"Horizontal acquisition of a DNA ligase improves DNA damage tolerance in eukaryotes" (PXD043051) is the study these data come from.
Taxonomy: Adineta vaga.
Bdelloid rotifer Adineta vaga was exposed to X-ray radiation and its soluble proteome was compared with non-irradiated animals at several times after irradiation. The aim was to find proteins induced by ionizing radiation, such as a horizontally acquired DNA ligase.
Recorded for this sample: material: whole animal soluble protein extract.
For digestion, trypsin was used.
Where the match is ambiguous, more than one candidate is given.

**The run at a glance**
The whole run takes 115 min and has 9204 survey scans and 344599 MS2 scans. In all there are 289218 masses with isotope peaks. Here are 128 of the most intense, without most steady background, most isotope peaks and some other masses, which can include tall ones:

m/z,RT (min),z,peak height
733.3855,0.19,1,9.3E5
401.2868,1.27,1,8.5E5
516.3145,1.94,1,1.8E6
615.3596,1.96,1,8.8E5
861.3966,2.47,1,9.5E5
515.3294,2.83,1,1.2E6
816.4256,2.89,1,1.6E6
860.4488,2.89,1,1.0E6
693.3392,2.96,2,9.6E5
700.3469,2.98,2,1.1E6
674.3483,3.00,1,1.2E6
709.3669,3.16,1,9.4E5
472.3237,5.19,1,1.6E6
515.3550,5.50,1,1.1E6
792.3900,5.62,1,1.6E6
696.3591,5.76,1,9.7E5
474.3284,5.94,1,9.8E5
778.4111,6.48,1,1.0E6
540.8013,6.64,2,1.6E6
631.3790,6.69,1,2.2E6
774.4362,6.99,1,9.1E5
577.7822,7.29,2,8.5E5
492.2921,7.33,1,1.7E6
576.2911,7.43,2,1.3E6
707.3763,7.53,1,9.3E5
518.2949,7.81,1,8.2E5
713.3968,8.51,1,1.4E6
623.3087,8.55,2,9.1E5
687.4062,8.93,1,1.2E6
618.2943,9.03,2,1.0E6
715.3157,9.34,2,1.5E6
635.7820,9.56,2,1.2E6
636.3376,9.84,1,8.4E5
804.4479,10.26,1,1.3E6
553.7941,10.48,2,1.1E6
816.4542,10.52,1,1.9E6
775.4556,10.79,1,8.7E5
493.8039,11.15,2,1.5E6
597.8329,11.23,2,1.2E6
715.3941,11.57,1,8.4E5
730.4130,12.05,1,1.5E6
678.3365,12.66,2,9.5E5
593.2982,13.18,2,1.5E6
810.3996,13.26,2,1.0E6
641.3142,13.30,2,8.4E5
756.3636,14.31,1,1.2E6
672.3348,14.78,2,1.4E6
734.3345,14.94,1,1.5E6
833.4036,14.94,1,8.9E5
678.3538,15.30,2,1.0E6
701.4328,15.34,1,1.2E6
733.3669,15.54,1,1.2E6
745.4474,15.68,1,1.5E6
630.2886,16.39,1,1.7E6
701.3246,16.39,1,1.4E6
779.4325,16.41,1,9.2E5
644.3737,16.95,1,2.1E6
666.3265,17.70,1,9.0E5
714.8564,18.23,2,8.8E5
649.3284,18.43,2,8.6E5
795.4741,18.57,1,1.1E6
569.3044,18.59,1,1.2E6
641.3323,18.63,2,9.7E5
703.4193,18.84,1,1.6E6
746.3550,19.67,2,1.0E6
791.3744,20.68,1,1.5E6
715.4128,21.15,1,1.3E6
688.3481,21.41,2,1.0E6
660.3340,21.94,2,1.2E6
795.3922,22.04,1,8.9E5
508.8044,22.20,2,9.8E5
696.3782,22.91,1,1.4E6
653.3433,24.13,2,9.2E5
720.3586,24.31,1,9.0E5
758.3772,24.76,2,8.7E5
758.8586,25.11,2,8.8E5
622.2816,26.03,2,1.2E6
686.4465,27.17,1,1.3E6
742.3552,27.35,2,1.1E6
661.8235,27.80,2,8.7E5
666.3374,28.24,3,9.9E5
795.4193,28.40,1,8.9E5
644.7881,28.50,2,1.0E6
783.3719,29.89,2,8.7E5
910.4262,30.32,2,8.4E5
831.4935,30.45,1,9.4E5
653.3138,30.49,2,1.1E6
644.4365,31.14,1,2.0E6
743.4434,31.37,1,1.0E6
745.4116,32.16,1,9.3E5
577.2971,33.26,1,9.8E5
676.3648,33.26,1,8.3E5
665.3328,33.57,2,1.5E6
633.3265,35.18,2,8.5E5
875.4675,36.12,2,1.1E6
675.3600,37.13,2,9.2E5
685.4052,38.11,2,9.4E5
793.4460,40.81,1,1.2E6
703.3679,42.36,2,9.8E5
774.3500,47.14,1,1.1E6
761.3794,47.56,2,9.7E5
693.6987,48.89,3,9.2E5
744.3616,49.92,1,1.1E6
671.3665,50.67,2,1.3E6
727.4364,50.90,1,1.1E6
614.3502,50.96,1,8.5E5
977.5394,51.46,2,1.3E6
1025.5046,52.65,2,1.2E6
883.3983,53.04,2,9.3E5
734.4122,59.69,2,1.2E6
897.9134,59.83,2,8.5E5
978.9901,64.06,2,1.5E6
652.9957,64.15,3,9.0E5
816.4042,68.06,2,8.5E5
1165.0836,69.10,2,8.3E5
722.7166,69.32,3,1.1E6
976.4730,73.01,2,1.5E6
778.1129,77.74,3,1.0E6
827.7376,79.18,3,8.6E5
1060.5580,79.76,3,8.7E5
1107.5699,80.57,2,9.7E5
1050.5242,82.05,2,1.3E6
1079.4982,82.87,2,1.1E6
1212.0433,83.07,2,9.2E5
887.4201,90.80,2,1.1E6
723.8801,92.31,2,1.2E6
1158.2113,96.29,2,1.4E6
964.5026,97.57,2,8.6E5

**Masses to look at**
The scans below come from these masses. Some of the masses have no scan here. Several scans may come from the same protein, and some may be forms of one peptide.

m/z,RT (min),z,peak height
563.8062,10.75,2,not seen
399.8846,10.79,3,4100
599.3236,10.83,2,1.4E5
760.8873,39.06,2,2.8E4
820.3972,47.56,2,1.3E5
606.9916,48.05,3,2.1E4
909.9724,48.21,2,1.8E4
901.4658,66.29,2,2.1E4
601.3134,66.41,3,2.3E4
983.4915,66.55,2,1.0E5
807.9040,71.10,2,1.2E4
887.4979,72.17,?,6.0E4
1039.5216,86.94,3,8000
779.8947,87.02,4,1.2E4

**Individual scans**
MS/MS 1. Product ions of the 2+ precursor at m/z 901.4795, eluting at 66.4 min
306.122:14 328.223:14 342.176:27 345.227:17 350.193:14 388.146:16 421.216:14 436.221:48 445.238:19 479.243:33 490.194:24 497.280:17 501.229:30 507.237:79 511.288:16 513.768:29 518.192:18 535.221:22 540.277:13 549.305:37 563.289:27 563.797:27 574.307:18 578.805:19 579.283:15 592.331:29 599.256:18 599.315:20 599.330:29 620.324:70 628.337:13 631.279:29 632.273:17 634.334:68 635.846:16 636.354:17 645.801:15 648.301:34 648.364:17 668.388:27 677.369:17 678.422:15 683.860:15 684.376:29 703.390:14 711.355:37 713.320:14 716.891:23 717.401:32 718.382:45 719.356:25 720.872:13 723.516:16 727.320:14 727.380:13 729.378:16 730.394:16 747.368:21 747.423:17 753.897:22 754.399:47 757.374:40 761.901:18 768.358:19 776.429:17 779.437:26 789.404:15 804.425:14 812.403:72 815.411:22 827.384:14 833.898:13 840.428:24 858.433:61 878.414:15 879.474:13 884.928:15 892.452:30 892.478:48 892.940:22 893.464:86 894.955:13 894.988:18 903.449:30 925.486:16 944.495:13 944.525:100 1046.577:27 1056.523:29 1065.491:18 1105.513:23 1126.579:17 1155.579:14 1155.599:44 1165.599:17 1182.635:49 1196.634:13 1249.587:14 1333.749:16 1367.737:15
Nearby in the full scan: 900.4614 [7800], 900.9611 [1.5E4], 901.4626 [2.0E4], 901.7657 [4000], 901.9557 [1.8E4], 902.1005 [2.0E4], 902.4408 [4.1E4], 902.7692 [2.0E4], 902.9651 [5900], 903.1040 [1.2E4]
Identified fragments: y4 at 436.22 | a4 at 479.24 | b4 at 507.24 | b9++ at 513.77 | b10++ at 563.29 | a5 at 592.33 | b5 at 620.32 | b12++ at 634.33 | y13++ at 648.36 | y7 at 677.37 | b13++ at 683.86 | y14++ at 716.89 | b14-H2O++ at 718.38 | b14++ at 727.38 | b15-H2O++ at 753.90 | b6 at 757.37 | y8 at 776.43 | b7-H2O at 840.43 | b7 at 858.43 | p-H2O++ at 892.48 | y10 at 944.53 | y12-NH3 at 1165.60 | y12 at 1182.64 | b11 at 1196.63
Proposed peptide: C[+39.9949]IIHLHTPAVAAVSAMK (70%)

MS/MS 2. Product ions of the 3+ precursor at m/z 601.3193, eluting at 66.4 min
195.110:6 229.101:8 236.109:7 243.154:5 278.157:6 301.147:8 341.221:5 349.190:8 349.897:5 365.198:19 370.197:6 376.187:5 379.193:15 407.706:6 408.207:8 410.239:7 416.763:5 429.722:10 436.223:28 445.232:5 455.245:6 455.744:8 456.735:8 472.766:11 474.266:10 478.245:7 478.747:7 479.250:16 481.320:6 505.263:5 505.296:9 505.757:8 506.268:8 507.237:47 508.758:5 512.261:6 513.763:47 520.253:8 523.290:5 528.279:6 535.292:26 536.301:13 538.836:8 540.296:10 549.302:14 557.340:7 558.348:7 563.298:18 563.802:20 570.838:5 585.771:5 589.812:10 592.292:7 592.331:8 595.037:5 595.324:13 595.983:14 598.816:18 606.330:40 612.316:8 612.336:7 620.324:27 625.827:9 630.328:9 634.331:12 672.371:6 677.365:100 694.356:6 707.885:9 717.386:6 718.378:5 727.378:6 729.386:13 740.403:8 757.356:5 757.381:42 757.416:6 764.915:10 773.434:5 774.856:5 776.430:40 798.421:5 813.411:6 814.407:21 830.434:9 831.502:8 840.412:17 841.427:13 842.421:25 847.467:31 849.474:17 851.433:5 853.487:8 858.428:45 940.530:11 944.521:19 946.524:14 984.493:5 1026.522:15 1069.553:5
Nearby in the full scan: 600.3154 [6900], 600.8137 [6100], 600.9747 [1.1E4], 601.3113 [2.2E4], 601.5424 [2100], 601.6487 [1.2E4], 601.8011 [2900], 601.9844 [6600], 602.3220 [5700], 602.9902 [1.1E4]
Identified fragments: a2 at 229.10 | y2 at 278.16 | internal VAAV at 341.22 | y3 at 349.19 | b6++ at 379.19 | internal PAVAA at 410.24 | b7++ at 429.72 | y4 at 436.22 | y10++ at 472.77 | b8++ at 478.25 | b8++ isotope at 478.75 | b4 at 507.24 | b9++ at 513.76 | y11++ at 523.29 | y5 at 535.29 | b10++ at 563.30 | b10++ isotope at 563.80 | b11-H2O++ at 589.81 | a5 at 592.33 | p-H2O+++ at 595.32 | b11++ at 598.82 | y6 at 606.33 | b5 at 620.32 | b12++ at 634.33 | y7 at 677.37 | y14-H2O++ at 707.89 | b14-H2O++ at 718.38 | b14++ at 727.38 | a6 at 729.39 | b6 at 757.38 | y15-NH3++ at 764.92 | y15++ at 773.43 | y8 at 776.43 | a7 at 830.43 | b7-H2O at 840.41 | y9 at 847.47 | b7 at 858.43 | y10 at 944.52 | b9 at 1026.52
Proposed peptide: C[+39.9949]IIHLHTPAVAAVSAMK (70%)

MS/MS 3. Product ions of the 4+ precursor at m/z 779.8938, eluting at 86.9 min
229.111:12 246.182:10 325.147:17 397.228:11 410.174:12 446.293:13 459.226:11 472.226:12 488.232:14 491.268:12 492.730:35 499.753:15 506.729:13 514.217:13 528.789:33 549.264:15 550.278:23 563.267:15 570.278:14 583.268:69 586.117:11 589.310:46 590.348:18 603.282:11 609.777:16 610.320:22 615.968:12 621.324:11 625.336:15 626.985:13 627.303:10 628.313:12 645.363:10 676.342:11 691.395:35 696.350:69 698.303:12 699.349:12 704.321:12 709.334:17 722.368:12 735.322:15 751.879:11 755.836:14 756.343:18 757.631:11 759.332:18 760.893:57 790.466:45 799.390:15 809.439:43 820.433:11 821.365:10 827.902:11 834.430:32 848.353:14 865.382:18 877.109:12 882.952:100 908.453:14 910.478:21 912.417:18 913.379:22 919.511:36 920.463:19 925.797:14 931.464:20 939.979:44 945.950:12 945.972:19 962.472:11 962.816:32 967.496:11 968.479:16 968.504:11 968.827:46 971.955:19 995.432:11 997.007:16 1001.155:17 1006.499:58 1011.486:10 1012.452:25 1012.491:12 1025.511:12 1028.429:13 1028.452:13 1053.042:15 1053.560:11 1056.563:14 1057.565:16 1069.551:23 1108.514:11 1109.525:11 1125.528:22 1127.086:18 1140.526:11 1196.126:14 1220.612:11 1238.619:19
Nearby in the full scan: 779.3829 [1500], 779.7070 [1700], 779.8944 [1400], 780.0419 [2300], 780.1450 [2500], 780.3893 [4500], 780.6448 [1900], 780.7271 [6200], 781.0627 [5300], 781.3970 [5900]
Identified fragments: y2 at 246.18 | b3-NH3 at 325.15 | y4 at 446.29 | b8++ at 506.73 | y10++ at 528.79 | b9++ at 563.27 | y6 at 590.35 | y11++ at 610.32 | y17+++ at 626.99 | y7 at 691.40 | internal PFGLMY at 709.33 | y14-H2O++ at 751.88 | y14++ at 760.89 | y8 at 790.47 | y15++ at 834.43 | b7-NH3 at 848.35 | b7 at 865.38 | y16++ at 882.95 | y9 at 919.51 | y24+++ at 925.80 | y17-NH3++ at 931.46 | y17++ at 939.98 | y25+++ at 968.48 | b8-NH3 at 995.43 | y26+++ at 1006.50 | b8 at 1012.45 | y19++ at 1053.04 | y10 at 1056.56 | y10 isotope at 1057.57 | b9-NH3 at 1108.51 | b9-NH3 isotope at 1109.53 | b9 at 1125.53 | b10-H2O at 1220.61 | b10 at 1238.62
Proposed peptide: VNQEQEHFLINPFGLMYHEVTGSSLVK (99%)

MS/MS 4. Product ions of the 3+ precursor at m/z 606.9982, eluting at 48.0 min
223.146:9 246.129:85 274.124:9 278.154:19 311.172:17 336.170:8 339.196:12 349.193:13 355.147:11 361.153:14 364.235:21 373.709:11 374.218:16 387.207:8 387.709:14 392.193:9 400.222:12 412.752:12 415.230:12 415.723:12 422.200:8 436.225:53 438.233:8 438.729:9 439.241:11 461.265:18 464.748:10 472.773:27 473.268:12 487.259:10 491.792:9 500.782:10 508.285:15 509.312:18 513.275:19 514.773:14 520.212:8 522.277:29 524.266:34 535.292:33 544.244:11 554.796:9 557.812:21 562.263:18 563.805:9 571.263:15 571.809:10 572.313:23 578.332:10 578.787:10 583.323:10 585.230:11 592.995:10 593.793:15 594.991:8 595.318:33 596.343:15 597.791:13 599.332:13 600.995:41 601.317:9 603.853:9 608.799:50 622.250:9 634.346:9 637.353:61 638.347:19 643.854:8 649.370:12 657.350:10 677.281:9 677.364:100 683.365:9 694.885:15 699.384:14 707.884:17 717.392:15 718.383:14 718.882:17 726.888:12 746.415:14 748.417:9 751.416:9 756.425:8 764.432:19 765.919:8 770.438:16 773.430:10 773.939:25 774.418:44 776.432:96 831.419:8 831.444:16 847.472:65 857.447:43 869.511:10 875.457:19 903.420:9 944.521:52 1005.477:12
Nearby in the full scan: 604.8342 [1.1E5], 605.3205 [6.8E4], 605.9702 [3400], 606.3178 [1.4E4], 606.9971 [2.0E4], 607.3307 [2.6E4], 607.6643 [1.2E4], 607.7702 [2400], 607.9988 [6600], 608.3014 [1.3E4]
Identified fragments: a2 at 246.13 | b2 at 274.12 | y2 at 278.15 | internal HTP at 336.17 | y3 at 349.19 | internal IIH at 364.24 | b3 at 387.21 | b6++ at 387.71 | y9-H2O++ at 415.23 | y9-NH3++ at 415.72 | y4 at 436.23 | b7++ at 438.23 | y10++ at 472.77 | internal PAVAAV at 509.31 | b9-H2O++ at 513.28 | y11-NH3++ at 514.77 | b9++ at 522.28 | b4 at 524.27 | y5 at 535.29 | b10++ at 571.81 | p-H2O+++ at 601.00 | p-NH3+++ at 601.32 | b5 at 637.35 | y7 at 677.36 | b13-H2O++ at 683.37 | y14-H2O++ at 707.88 | b14-H2O++ at 726.89 | a6 at 746.42 | y15-H2O++ at 764.43 | y15++ at 773.43 | b6 at 774.42 | y8 at 776.43 | y9 at 847.47 | b7-H2O at 857.45 | b7 at 875.46 | y10 at 944.52
Proposed peptide: C[+57.0215]IIHLHTPAVAAVSAMK (99%)

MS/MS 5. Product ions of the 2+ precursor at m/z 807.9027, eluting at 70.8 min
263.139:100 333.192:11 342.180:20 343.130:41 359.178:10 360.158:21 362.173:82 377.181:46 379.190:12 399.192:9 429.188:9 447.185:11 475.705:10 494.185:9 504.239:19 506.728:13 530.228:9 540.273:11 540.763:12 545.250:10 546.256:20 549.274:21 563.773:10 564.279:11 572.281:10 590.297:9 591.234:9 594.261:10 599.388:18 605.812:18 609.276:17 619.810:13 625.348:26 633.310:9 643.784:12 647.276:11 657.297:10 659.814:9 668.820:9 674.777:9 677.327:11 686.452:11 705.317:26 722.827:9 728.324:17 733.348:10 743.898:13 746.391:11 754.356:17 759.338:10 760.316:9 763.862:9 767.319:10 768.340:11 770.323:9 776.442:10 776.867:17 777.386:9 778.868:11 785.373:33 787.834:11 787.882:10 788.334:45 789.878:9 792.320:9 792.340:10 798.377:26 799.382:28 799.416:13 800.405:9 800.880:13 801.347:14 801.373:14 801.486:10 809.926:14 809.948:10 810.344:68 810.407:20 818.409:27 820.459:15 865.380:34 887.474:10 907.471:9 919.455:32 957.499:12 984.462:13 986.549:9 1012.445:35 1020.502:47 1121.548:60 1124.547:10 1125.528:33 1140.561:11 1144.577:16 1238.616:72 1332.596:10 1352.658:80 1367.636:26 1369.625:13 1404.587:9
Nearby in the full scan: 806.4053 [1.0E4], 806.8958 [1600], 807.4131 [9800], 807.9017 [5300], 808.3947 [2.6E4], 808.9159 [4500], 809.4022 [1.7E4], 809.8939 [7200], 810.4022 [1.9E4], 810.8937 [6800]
Compared with scan 3, the neutral mass is about 1501.76 Da lighter. The peaks in common include scan 3's b7, b8, b8++, b9 and b10.
Identified fragments: y2 at 263.14 | b3 at 342.18 | y3-NH3 at 360.16 | y3 at 377.18 | b8++ at 506.73 | y9-NH3++ at 564.28 | b10++ at 619.81 | b6 at 728.32 | p-NH3++ at 799.38 | b7 at 865.38 | y7 at 887.47 | b8 at 1012.45 | b9 at 1125.53 | y9 at 1144.58 | b10 at 1238.62 | b11 at 1352.66
Proposed peptide: VNQEQEHFLINPF (99%)

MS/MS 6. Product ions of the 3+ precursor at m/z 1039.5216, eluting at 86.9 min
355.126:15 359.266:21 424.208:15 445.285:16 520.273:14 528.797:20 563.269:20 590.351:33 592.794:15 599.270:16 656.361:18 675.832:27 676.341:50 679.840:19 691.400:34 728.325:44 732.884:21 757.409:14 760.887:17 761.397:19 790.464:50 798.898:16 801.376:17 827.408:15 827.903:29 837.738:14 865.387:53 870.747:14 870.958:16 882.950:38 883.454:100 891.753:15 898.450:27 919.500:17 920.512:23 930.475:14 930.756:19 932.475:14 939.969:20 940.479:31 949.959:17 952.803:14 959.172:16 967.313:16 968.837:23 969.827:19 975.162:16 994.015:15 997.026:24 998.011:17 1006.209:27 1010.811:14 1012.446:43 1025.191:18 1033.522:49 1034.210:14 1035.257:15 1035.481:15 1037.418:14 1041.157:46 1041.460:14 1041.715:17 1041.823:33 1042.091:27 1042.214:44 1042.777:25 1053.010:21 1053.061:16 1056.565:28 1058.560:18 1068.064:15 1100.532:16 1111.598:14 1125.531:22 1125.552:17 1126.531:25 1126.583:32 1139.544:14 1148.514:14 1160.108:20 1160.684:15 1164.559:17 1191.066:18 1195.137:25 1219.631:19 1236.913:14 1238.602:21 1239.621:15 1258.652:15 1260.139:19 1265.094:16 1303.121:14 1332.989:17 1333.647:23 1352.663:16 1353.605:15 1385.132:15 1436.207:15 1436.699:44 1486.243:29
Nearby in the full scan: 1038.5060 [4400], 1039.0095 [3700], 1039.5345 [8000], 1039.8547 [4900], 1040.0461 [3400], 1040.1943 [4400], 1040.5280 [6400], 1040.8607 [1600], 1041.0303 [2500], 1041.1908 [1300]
Same neutral mass as scan 3, in a different charge state and at about the same time. The peaks in common include that scan's y8, y9, y10, y10++, y14++, y16++, y17++ and y19++.
Identified fragments: y3 at 359.27 | y10-NH3++ at 520.27 | y10++ at 528.80 | b9++ at 563.27 | y6 at 590.35 | b5 at 599.27 | y12++ at 675.83 | y7 at 691.40 | b6 at 728.33 | y14++ at 760.89 | y8 at 790.46 | b13++ at 798.90 | b14++ at 827.41 | b14++ isotope at 827.90 | b7 at 865.39 | y16++ at 882.95 | y9 at 919.50 | y17++ at 939.97 | b16-H2O++ at 940.48 | b8 at 1012.45 | p-H2O+++ at 1033.52 | y19++ at 1053.06 | y10 at 1056.57 | b9 at 1125.53 | b9 isotope at 1126.53 | y20++ at 1126.58 | y21++ at 1195.14 | y11 at 1219.63 | b10 at 1238.60 | y12-NH3 at 1333.65 | b11 at 1352.66 | b25++ at 1436.21 | b25++ isotope at 1436.70
Proposed peptide: VNQEQEHFLINPFGLMYHEVTGSSLVK (99%)

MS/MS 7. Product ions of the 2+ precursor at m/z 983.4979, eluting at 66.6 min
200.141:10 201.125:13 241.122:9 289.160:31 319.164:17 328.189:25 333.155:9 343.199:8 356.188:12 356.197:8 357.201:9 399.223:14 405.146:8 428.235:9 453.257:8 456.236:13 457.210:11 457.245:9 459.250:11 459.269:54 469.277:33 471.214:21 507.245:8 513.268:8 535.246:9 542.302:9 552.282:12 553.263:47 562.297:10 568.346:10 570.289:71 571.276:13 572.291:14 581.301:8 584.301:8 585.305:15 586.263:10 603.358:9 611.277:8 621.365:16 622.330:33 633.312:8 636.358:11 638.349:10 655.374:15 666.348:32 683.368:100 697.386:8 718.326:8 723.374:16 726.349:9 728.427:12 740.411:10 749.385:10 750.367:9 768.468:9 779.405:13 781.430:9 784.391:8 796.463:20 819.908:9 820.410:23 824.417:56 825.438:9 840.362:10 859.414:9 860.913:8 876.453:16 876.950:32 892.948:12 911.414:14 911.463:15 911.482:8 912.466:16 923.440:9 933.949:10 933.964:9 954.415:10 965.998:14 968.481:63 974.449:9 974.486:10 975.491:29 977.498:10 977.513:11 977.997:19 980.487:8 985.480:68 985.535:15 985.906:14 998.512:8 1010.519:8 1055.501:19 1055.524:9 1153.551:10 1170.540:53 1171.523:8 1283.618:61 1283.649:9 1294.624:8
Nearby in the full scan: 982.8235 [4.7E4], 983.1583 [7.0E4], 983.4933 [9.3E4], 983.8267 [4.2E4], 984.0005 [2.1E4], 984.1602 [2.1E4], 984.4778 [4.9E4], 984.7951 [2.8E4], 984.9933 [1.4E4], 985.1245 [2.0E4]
Identified fragments: y2 at 289.16 | b3 at 328.19 | b4 at 399.22 | b5 at 456.24 | y4 at 459.27 | b6-H2O at 552.28 | b6-NH3 at 553.26 | b6 at 570.29 | y5 at 622.33 | y12-H2O++ at 633.31 | a7 at 655.37 | b7-NH3 at 666.35 | b7 at 683.37 | y6 at 723.37 | y15++ at 784.39 | b8 at 796.46 | y16++ at 819.91 | y7 at 824.42 | y17++ at 876.45 | y17++ isotope at 876.95 | y8 at 911.46 | b9 at 911.48 | y8 isotope at 912.47 | y18++ at 933.96 | y9 at 968.48 | p-H2O++ at 974.49 | b10-H2O at 980.49 | b10 at 998.51 | y10 at 1055.50 | b11 at 1055.52 | y11 at 1170.54 | y12 at 1283.62
Proposed peptide: VDIAGNIIDSGSTTYGINR (99%)

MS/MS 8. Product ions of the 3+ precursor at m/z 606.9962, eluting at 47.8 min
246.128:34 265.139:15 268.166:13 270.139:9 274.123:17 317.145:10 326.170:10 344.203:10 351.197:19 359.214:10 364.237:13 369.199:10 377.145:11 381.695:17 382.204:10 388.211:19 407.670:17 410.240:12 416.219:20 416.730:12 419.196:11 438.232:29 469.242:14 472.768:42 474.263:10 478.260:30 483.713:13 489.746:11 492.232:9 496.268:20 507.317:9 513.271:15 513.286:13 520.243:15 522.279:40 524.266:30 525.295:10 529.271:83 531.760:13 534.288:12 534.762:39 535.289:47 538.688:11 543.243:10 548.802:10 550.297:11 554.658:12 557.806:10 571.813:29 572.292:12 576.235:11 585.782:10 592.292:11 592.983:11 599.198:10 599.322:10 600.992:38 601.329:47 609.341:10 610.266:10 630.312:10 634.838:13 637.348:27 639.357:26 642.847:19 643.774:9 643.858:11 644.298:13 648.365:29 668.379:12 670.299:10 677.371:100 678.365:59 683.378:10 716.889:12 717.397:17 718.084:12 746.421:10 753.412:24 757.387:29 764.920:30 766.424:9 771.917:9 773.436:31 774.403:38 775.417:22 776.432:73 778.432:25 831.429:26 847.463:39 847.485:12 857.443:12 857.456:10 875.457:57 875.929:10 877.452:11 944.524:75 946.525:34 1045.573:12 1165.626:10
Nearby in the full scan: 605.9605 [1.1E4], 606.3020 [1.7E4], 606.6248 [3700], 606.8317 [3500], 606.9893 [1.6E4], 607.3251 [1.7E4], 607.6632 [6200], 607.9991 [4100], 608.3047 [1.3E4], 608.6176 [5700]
Same precursor as scan 4 and at about the same time. Recurring here: that scan's b10++, y5, y7, y8, y9, y10, y10++ and y15++.
Identified fragments: a2 at 246.13 | internal PAV at 268.17 | b2 at 274.12 | a3 at 359.21 | internal IIH at 364.24 | b3-H2O at 369.20 | internal HLH at 388.21 | internal PAVAA at 410.24 | y4-NH3 at 419.20 | b7++ at 438.23 | y10++ at 472.77 | y14+++ at 478.26 | a4 at 496.27 | b9-H2O++ at 513.27 | b9++ at 522.28 | b4 at 524.27 | y5 at 535.29 | b10++ at 571.81 | p-H2O+++ at 600.99 | p-NH3+++ at 601.33 | b5 at 637.35 | y13-H2O++ at 639.36 | b12++ at 642.85 | y13++ at 648.37 | y7 at 677.37 | b13-H2O++ at 683.38 | y14++ at 716.89 | y15-NH3++ at 764.92 | y15++ at 773.44 | b6 at 774.40 | y8 at 776.43 | y9 at 847.46 | b7-H2O at 857.44 | b7 at 875.46 | y10 at 944.52 | y11 at 1045.57 | y12-NH3 at 1165.63
Proposed peptide: C[+57.0215]IIHLHTPAVAAVSAMK (99%)

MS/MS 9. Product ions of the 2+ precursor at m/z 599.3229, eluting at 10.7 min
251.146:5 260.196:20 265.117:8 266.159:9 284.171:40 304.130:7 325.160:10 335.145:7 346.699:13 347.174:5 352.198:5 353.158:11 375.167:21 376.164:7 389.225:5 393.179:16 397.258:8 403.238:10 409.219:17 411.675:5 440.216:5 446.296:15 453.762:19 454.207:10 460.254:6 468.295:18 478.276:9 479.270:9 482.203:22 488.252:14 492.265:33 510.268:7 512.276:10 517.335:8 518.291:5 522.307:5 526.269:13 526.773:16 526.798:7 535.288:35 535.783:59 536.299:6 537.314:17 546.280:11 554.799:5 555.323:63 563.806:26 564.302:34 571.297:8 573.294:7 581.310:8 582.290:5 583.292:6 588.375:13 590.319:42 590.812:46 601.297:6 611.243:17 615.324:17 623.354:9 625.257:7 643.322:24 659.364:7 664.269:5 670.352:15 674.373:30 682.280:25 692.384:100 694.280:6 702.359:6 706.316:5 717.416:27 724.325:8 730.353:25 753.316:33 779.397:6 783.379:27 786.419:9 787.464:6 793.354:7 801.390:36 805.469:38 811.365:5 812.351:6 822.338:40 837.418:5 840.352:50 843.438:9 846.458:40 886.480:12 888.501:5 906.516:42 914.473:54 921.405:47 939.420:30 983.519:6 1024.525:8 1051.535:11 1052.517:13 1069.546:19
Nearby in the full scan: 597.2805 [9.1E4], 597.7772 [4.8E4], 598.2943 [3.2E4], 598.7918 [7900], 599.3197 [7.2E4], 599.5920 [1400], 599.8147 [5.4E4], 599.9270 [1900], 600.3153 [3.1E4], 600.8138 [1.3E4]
Identified fragments: internal YT at 265.12 | y2-H2O at 266.16 | y2 at 284.17 | y6++ at 346.70 | internal TLH at 352.20 | b4-H2O at 375.17 | b4 at 393.18 | y3 at 397.26 | y7++ at 403.24 | internal LHSA at 409.22 | y8++ at 453.76 | y4 at 468.30 | b5-H2O at 488.25 | b10++ at 526.27 | y9-NH3++ at 526.77 | y9++ at 535.29 | y5-H2O at 537.31 | y10-H2O++ at 554.80 | y5 at 555.32 | y10++ at 563.81 | p-H2O++ at 590.32 | p-NH3++ at 590.81 | a6 at 615.32 | b6 at 643.32 | y6-H2O at 674.37 | y6 at 692.38 | a7 at 702.36 | b7 at 730.35 | b8-H2O at 783.38 | y7-H2O at 787.46 | b8 at 801.39 | y7 at 805.47 | a9 at 886.48 | y8-H2O at 888.50 | y8 at 906.52 | b9 at 914.47 | b10 at 1051.54
Proposed peptide: AGYTLHSAIHK (99%)

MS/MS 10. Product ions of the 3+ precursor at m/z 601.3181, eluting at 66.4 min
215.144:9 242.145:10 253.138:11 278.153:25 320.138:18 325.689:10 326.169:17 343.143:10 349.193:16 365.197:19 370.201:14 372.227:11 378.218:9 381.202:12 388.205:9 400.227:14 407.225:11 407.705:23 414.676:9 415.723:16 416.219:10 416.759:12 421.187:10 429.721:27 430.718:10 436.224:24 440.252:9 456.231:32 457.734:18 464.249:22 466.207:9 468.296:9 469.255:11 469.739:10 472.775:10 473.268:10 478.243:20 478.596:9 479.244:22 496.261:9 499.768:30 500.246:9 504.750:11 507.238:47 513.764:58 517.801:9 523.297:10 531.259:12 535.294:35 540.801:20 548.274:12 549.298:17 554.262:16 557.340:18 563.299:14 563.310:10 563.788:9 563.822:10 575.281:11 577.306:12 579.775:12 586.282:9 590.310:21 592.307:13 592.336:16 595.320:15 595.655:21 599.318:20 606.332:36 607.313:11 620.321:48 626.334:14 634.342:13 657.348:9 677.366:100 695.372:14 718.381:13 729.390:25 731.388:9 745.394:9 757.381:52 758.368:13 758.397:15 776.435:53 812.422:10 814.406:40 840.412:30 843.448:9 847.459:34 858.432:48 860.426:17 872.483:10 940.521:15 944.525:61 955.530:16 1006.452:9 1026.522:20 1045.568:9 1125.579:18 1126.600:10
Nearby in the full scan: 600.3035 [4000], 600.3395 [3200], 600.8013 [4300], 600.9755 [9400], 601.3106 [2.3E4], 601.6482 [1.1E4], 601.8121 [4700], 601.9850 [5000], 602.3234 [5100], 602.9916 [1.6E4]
Against scan 8, the neutral mass is about 17.03 Da lighter. Recurring here: that scan's y5, y7, y8, y9, y10, y10++ and y11. Moved by the same mass, divided by the ion's charge: scan 8's b4 to 507.24, b5 to 620.32, b6 to 757.38, b7 to 858.43, b7++ to 429.72.
Identified fragments: y2 at 278.15 | y3 at 349.19 | y9-NH3++ at 415.72 | b7++ at 429.72 | y4 at 436.22 | y10-NH3++ at 464.25 | y10++ at 472.78 | b8++ at 478.24 | a4 at 479.24 | b9-H2O++ at 504.75 | b4 at 507.24 | b9++ at 513.76 | y11++ at 523.30 | y5 at 535.29 | b10++ at 563.30 | p-H2O+++ at 595.32 | p-NH3+++ at 595.66 | y6 at 606.33 | b5 at 620.32 | b12++ at 634.34 | y7 at 677.37 | b14-H2O++ at 718.38 | a6 at 729.39 | b6 at 757.38 | y8 at 776.44 | b7-H2O at 840.41 | y9 at 847.46 | b7 at 858.43 | y10 at 944.53 | b9 at 1026.52 | y11 at 1045.57 | b10 at 1125.58
Proposed peptide: C[+39.9949]IIHLHTPAVAAVSAMK (70%)

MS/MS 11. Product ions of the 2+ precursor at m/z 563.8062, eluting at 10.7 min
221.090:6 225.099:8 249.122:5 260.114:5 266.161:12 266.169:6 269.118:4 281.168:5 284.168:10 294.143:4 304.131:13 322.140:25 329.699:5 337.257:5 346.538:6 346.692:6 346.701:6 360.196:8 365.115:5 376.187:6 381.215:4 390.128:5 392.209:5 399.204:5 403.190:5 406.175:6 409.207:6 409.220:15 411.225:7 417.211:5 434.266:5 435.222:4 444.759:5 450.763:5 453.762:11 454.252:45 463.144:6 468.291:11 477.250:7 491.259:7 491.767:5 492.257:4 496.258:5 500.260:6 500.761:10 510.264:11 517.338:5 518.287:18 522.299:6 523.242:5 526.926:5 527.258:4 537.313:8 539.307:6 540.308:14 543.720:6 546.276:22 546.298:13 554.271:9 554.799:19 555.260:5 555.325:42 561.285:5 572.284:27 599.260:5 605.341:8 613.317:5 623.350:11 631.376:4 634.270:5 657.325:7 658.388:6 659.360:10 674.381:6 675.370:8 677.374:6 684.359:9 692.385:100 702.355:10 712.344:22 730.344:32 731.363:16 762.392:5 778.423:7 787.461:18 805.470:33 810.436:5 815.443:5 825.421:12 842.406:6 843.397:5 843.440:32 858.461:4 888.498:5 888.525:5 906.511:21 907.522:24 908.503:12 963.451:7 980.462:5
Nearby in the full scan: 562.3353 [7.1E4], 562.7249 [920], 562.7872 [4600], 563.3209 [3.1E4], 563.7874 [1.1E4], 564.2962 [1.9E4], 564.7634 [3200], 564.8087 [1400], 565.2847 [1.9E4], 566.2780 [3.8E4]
Compared with scan 9, the neutral mass is about 71.03 Da lighter. The peaks in common include that scan's y2, y4, y5, y6, y6++, y7, y8 and y8++. Shifted by that mass: scan 9's b4 to 322.14 (b3 here), b6 to 572.28 (b5 here), b8 to 730.34 (b7 here), b9 to 843.44 (b8 here).
Identified fragments: b2 at 221.09 | internal HS at 225.10 | y2-H2O at 266.16 | y2 at 284.17 | a3 at 294.14 | b3-H2O at 304.13 | b3 at 322.14 | y6++ at 346.69 | internal LHSA at 409.22 | b4-H2O at 417.21 | b4 at 435.22 | y8-H2O++ at 444.76 | y8++ at 453.76 | y4 at 468.29 | y5-H2O at 537.31 | b5-H2O at 554.27 | p-H2O++ at 554.80 | y5 at 555.33 | b5 at 572.28 | y6-H2O at 674.38 | y6-NH3 at 675.37 | y6 at 692.39 | a7 at 702.36 | b7-H2O at 712.34 | b7 at 730.34 | y7-H2O at 787.46 | y7 at 805.47 | a8 at 815.44 | b8-H2O at 825.42 | b8 at 843.44 | y8-H2O at 888.50 | y8 at 906.51 | y8 isotope at 907.52
Proposed peptide: GYTLHSAIHK (99%)

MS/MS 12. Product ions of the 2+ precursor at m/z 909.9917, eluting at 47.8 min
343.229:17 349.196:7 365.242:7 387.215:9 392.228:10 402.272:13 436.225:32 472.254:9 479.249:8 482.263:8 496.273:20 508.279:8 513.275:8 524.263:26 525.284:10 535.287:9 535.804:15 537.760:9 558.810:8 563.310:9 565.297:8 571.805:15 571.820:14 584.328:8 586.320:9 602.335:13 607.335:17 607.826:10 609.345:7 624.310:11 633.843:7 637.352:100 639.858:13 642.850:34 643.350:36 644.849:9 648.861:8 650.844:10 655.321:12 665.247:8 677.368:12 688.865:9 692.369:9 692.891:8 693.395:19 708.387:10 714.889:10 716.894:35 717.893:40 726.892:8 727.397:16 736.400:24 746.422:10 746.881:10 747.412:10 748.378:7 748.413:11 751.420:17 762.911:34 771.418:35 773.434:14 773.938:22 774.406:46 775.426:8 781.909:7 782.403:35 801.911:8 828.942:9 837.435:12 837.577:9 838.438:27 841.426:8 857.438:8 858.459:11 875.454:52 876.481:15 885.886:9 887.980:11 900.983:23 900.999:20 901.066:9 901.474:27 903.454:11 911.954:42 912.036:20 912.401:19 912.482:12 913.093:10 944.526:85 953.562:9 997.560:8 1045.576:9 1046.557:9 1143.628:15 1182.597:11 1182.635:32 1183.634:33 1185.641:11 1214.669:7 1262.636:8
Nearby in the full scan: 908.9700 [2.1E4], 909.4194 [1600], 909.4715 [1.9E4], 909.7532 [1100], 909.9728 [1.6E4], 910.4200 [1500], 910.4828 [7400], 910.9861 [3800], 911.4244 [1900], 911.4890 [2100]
Same neutral mass as scan 8, in a different charge state and at about the same time. Shared peaks include that scan's b10++, b12++, y5, y7, y10, y11, y14++ and y15++.
Identified fragments: y3 at 349.20 | y4 at 436.23 | a4 at 496.27 | b9-H2O++ at 513.28 | b4 at 524.26 | y5 at 535.29 | b10++ at 571.81 | b11++ at 607.34 | b12-H2O++ at 633.84 | b5 at 637.35 | y13-NH3++ at 639.86 | b12++ at 642.85 | b12++ isotope at 643.35 | y7 at 677.37 | y14-NH3++ at 708.39 | y14++ at 716.89 | b14-H2O++ at 726.89 | b15++ at 771.42 | y15++ at 773.43 | y15++ isotope at 773.94 | b6 at 774.41 | b7-H2O at 857.44 | b7 at 875.45 | p-H2O++ at 900.98 | p-NH3++ at 901.47 | y10 at 944.53 | y11 at 1045.58 | y12 at 1182.64 | y12 isotope at 1183.63
Proposed peptide: C[+57.0215]IIHLHTPAVAAVSAMK (99%)

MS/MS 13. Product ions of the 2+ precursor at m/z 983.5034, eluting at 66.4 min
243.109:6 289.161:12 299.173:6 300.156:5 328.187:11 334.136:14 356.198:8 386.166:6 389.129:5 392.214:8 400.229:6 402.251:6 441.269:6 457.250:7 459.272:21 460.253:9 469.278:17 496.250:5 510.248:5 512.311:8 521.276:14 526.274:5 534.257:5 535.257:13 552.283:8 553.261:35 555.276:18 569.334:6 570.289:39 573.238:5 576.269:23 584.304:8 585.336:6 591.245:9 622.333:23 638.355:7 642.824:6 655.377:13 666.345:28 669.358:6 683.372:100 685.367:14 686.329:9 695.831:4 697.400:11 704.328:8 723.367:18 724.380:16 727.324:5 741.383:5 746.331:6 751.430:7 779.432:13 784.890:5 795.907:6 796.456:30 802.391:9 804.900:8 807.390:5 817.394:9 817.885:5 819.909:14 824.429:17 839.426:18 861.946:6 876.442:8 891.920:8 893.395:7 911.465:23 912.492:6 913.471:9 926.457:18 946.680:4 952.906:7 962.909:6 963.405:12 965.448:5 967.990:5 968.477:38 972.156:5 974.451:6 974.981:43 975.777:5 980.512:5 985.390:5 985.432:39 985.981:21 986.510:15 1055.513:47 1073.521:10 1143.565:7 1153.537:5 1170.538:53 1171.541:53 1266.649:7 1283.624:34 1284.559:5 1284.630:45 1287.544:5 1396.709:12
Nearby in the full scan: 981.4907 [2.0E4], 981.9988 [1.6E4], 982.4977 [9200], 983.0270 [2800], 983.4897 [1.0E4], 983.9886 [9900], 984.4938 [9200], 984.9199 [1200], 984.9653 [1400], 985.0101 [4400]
Same precursor as scan 7 and at about the same time. The peaks in common include that scan's y7, y8, y9, y10, y11, y12, y16++ and y17++.
Identified fragments: internal AGN at 243.11 | y2 at 289.16 | internal DIA at 300.16 | b3 at 328.19 | y3 at 402.25 | y4 at 459.27 | b6-H2O at 552.28 | b6-NH3 at 553.26 | b6 at 570.29 | y5 at 622.33 | a7 at 655.38 | b7-NH3 at 666.35 | b7 at 683.37 | b8-NH3 at 779.43 | b8 at 796.46 | y16++ at 819.91 | y7 at 824.43 | y17++ at 876.44 | y8 at 911.47 | y9 at 968.48 | p-NH3++ at 974.98 | b10-H2O at 980.51 | y10 at 1055.51 | y11 at 1170.54 | y11 isotope at 1171.54 | y12 at 1283.62 | y12 isotope at 1284.63 | y13 at 1396.71
Proposed peptide: VDIAGNIIDSGSTTYGINR (99%)

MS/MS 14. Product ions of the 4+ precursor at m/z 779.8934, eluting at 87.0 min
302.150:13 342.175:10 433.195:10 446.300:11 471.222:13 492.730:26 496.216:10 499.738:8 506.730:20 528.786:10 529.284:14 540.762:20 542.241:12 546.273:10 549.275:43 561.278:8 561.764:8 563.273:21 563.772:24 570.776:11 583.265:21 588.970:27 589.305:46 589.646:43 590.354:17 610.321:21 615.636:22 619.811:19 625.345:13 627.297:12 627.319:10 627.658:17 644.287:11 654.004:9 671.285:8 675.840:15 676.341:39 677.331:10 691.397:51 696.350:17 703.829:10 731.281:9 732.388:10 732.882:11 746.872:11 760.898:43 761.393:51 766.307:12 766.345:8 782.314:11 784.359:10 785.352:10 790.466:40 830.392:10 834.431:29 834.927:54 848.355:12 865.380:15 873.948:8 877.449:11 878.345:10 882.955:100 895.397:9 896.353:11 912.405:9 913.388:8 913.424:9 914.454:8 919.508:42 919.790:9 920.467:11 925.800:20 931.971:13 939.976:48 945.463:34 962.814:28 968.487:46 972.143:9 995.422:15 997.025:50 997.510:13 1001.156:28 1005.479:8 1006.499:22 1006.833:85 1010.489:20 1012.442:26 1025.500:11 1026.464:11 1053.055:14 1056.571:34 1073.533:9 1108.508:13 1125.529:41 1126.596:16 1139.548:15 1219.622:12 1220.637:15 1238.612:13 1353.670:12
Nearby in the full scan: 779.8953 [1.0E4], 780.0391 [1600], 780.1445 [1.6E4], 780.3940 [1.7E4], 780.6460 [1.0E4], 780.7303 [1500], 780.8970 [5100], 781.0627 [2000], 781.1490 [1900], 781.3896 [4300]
Same neutral mass as scan 6, at another charge and at about the same time. Shared peaks include scan 6's y10++, y11, y12++, y14++, y16++, y17++, y19++ and y20++.
Identified fragments: internal PFG at 302.15 | b3 at 342.18 | b7++ at 433.20 | y4 at 446.30 | b4 at 471.22 | b8++ at 506.73 | y10++ at 528.79 | internal QEHF at 542.24 | internal PFGLM at 546.27 | b9++ at 563.27 | b9++ isotope at 563.77 | y16+++ at 588.97 | y16+++ isotope at 589.31 | y6 at 590.35 | y11++ at 610.32 | b10++ at 619.81 | y12++ at 675.84 | y7 at 691.40 | y13++ at 732.39 | y14++ at 760.90 | y8 at 790.47 | y15++ at 834.43 | y15++ isotope at 834.93 | b7-NH3 at 848.36 | b7 at 865.38 | y16-H2O++ at 873.95 | y16++ at 882.96 | y9 at 919.51 | y24+++ at 925.80 | y17++ at 939.98 | y25+++ at 968.49 | b8-NH3 at 995.42 | y26+++ at 1006.50 | b8 at 1012.44 | y19++ at 1053.06 | y10 at 1056.57 | b9-NH3 at 1108.51 | b9 at 1125.53 | y20++ at 1126.60 | y11 at 1219.62 | b10 at 1238.61
Proposed peptide: VNQEQEHFLINPFGLMYHEVTGSSLVK (99%)

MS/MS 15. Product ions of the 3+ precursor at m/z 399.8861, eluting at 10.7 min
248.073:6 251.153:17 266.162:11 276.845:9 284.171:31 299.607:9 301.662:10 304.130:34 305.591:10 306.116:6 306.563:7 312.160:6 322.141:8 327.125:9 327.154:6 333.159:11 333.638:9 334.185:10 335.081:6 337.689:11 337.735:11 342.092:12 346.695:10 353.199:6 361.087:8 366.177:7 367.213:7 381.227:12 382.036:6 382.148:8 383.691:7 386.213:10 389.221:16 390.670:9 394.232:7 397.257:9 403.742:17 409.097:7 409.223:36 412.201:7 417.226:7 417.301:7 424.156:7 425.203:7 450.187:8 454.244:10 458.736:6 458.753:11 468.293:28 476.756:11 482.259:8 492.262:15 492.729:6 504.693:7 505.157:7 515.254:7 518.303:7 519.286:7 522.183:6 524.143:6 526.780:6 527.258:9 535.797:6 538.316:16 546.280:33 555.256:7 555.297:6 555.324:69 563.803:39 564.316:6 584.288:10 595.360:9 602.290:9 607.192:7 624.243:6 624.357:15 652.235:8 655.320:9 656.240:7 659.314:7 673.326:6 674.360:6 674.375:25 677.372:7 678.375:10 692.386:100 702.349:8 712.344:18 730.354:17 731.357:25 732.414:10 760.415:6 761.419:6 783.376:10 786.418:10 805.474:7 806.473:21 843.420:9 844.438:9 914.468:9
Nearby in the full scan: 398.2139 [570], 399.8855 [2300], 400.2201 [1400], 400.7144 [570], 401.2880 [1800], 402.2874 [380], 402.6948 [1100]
The same neutral mass as scan 9, at another charge and at about the same time. Recurring here: scan 9's y2, y3, y4, y5, y6, y6++, y7 and y10++.
Identified fragments: y2-H2O at 266.16 | y2 at 284.17 | internal GYT-H2O at 304.13 | internal GYT at 322.14 | y6-H2O++ at 337.69 | y6++ at 346.70 | y7-H2O++ at 394.23 | y3 at 397.26 | y4 at 468.29 | y9-NH3++ at 526.78 | y10-NH3++ at 555.30 | y5 at 555.32 | y10++ at 563.80 | y6-H2O at 674.38 | y6 at 692.39 | b7-H2O at 712.34 | b7 at 730.35 | b8-H2O at 783.38 | y7 at 805.47 | b9 at 914.47
Proposed peptide: AGYTLHSAIHK (99%)

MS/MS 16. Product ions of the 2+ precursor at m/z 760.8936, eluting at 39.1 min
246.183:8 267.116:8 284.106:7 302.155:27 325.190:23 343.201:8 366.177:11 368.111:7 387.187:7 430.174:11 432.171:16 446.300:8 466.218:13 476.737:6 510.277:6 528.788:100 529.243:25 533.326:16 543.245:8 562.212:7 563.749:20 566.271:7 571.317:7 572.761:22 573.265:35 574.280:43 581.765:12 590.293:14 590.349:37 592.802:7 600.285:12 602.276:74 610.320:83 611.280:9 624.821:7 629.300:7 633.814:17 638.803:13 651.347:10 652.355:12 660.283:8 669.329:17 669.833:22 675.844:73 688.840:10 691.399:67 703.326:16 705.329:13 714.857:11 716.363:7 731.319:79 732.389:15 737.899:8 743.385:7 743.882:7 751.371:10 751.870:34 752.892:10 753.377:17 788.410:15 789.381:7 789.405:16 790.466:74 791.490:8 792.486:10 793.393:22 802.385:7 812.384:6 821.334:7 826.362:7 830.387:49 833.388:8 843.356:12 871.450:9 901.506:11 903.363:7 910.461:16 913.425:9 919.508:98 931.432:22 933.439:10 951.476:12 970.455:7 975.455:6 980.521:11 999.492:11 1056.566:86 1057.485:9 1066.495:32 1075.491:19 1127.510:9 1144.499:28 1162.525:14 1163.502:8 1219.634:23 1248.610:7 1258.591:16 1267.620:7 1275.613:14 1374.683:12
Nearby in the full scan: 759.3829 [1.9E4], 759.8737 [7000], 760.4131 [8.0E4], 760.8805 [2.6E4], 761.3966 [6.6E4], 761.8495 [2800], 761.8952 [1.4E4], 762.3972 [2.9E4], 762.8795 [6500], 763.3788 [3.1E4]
Relative to scan 6, this peptide measures about 1595.77 Da lighter. Recurring here: scan 6's y6, y7, y8, y9, y10, y10++, y11 and y12++.
Identified fragments: y2 at 246.18 | b3 at 302.16 | internal HEV at 366.18 | internal EVTG at 387.19 | internal YHE at 430.17 | internal MYH at 432.17 | y4 at 446.30 | b8++ at 466.22 | y10++ at 528.79 | b10-H2O++ at 529.24 | y5 at 533.33 | b11-H2O++ at 572.76 | a5 at 574.28 | b11++ at 581.77 | y6 at 590.35 | b5 at 602.28 | y11++ at 610.32 | b12-H2O++ at 629.30 | y12++ at 675.84 | y7 at 691.40 | a6 at 703.33 | b6 at 731.32 | y13++ at 732.39 | y8 at 790.47 | b7-H2O at 812.38 | b7 at 830.39 | y9-H2O at 901.51 | b8-H2O at 913.43 | y9 at 919.51 | b8 at 931.43 | b9-H2O at 970.46 | y10 at 1056.57 | b10-H2O at 1057.49 | b10 at 1075.49 | b11-H2O at 1144.50 | b11 at 1162.53 | y11 at 1219.63 | b12 at 1275.61 | b13 at 1374.68
Proposed peptide: GLMYHEVTGSSLVK (99%)

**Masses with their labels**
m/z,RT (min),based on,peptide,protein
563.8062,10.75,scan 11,GYTLHSAIHK,Class II aldolase/adducin N-terminal domain-containing protein (A0A815LUC0)
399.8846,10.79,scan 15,AGYTLHSAIHK,Class II aldolase/adducin N-terminal domain-containing protein (A0A815LUC0)
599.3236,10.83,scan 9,AGYTLHSAIHK,Class II aldolase/adducin N-terminal domain-containing protein (A0A815LUC0)
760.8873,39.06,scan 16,GLMYHEVTGSSLVK,Class II aldolase/adducin N-terminal domain-containing protein (A0A815LUC0)
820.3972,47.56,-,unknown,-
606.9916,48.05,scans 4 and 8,C[+57.0215]IIHLHTPAVAAVSAMK,Class II aldolase/adducin N-terminal domain-containing protein (A0A815LUC0)
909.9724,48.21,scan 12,C[+57.0215]IIHLHTPAVAAVSAMK,Class II aldolase/adducin N-terminal domain-containing protein (A0A815LUC0)
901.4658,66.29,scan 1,C[+39.9949]IIHLHTPAVAAVSAMK (uncertain),"Class II aldolase/adducin N-terminal domain-containing protein (A0A815LUC0), if the peptide is right"
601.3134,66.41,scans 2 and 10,C[+39.9949]IIHLHTPAVAAVSAMK (uncertain),"Class II aldolase/adducin N-terminal domain-containing protein (A0A815LUC0), if the peptide is right"
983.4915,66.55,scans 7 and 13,VDIAGNIIDSGSTTYGINR,Class II aldolase/adducin N-terminal domain-containing protein (A0A815LUC0)
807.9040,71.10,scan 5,VNQEQEHFLINPF,Class II aldolase/adducin N-terminal domain-containing protein (A0A815LUC0)
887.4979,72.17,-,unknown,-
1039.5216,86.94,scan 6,VNQEQEHFLINPFGLMYHEVTGSSLVK,Class II aldolase/adducin N-terminal domain-containing protein (A0A815LUC0)
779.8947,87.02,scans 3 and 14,VNQEQEHFLINPFGLMYHEVTGSSLVK,Class II aldolase/adducin N-terminal domain-containing protein (A0A815LUC0)

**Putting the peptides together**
- Scans 3, 4, 5, 6, 7, 8, 9, 11, 12, 13, 14, 15 and 16: 7 peptides of Class II aldolase/adducin N-terminal domain-containing protein (IZO911_LOCUS40332, A0A815LUC0, Adineta steineri). These scans cover residues 181-237 and 244-260 of its 609 residues. Scans 1, 2 and 10 may belong here too.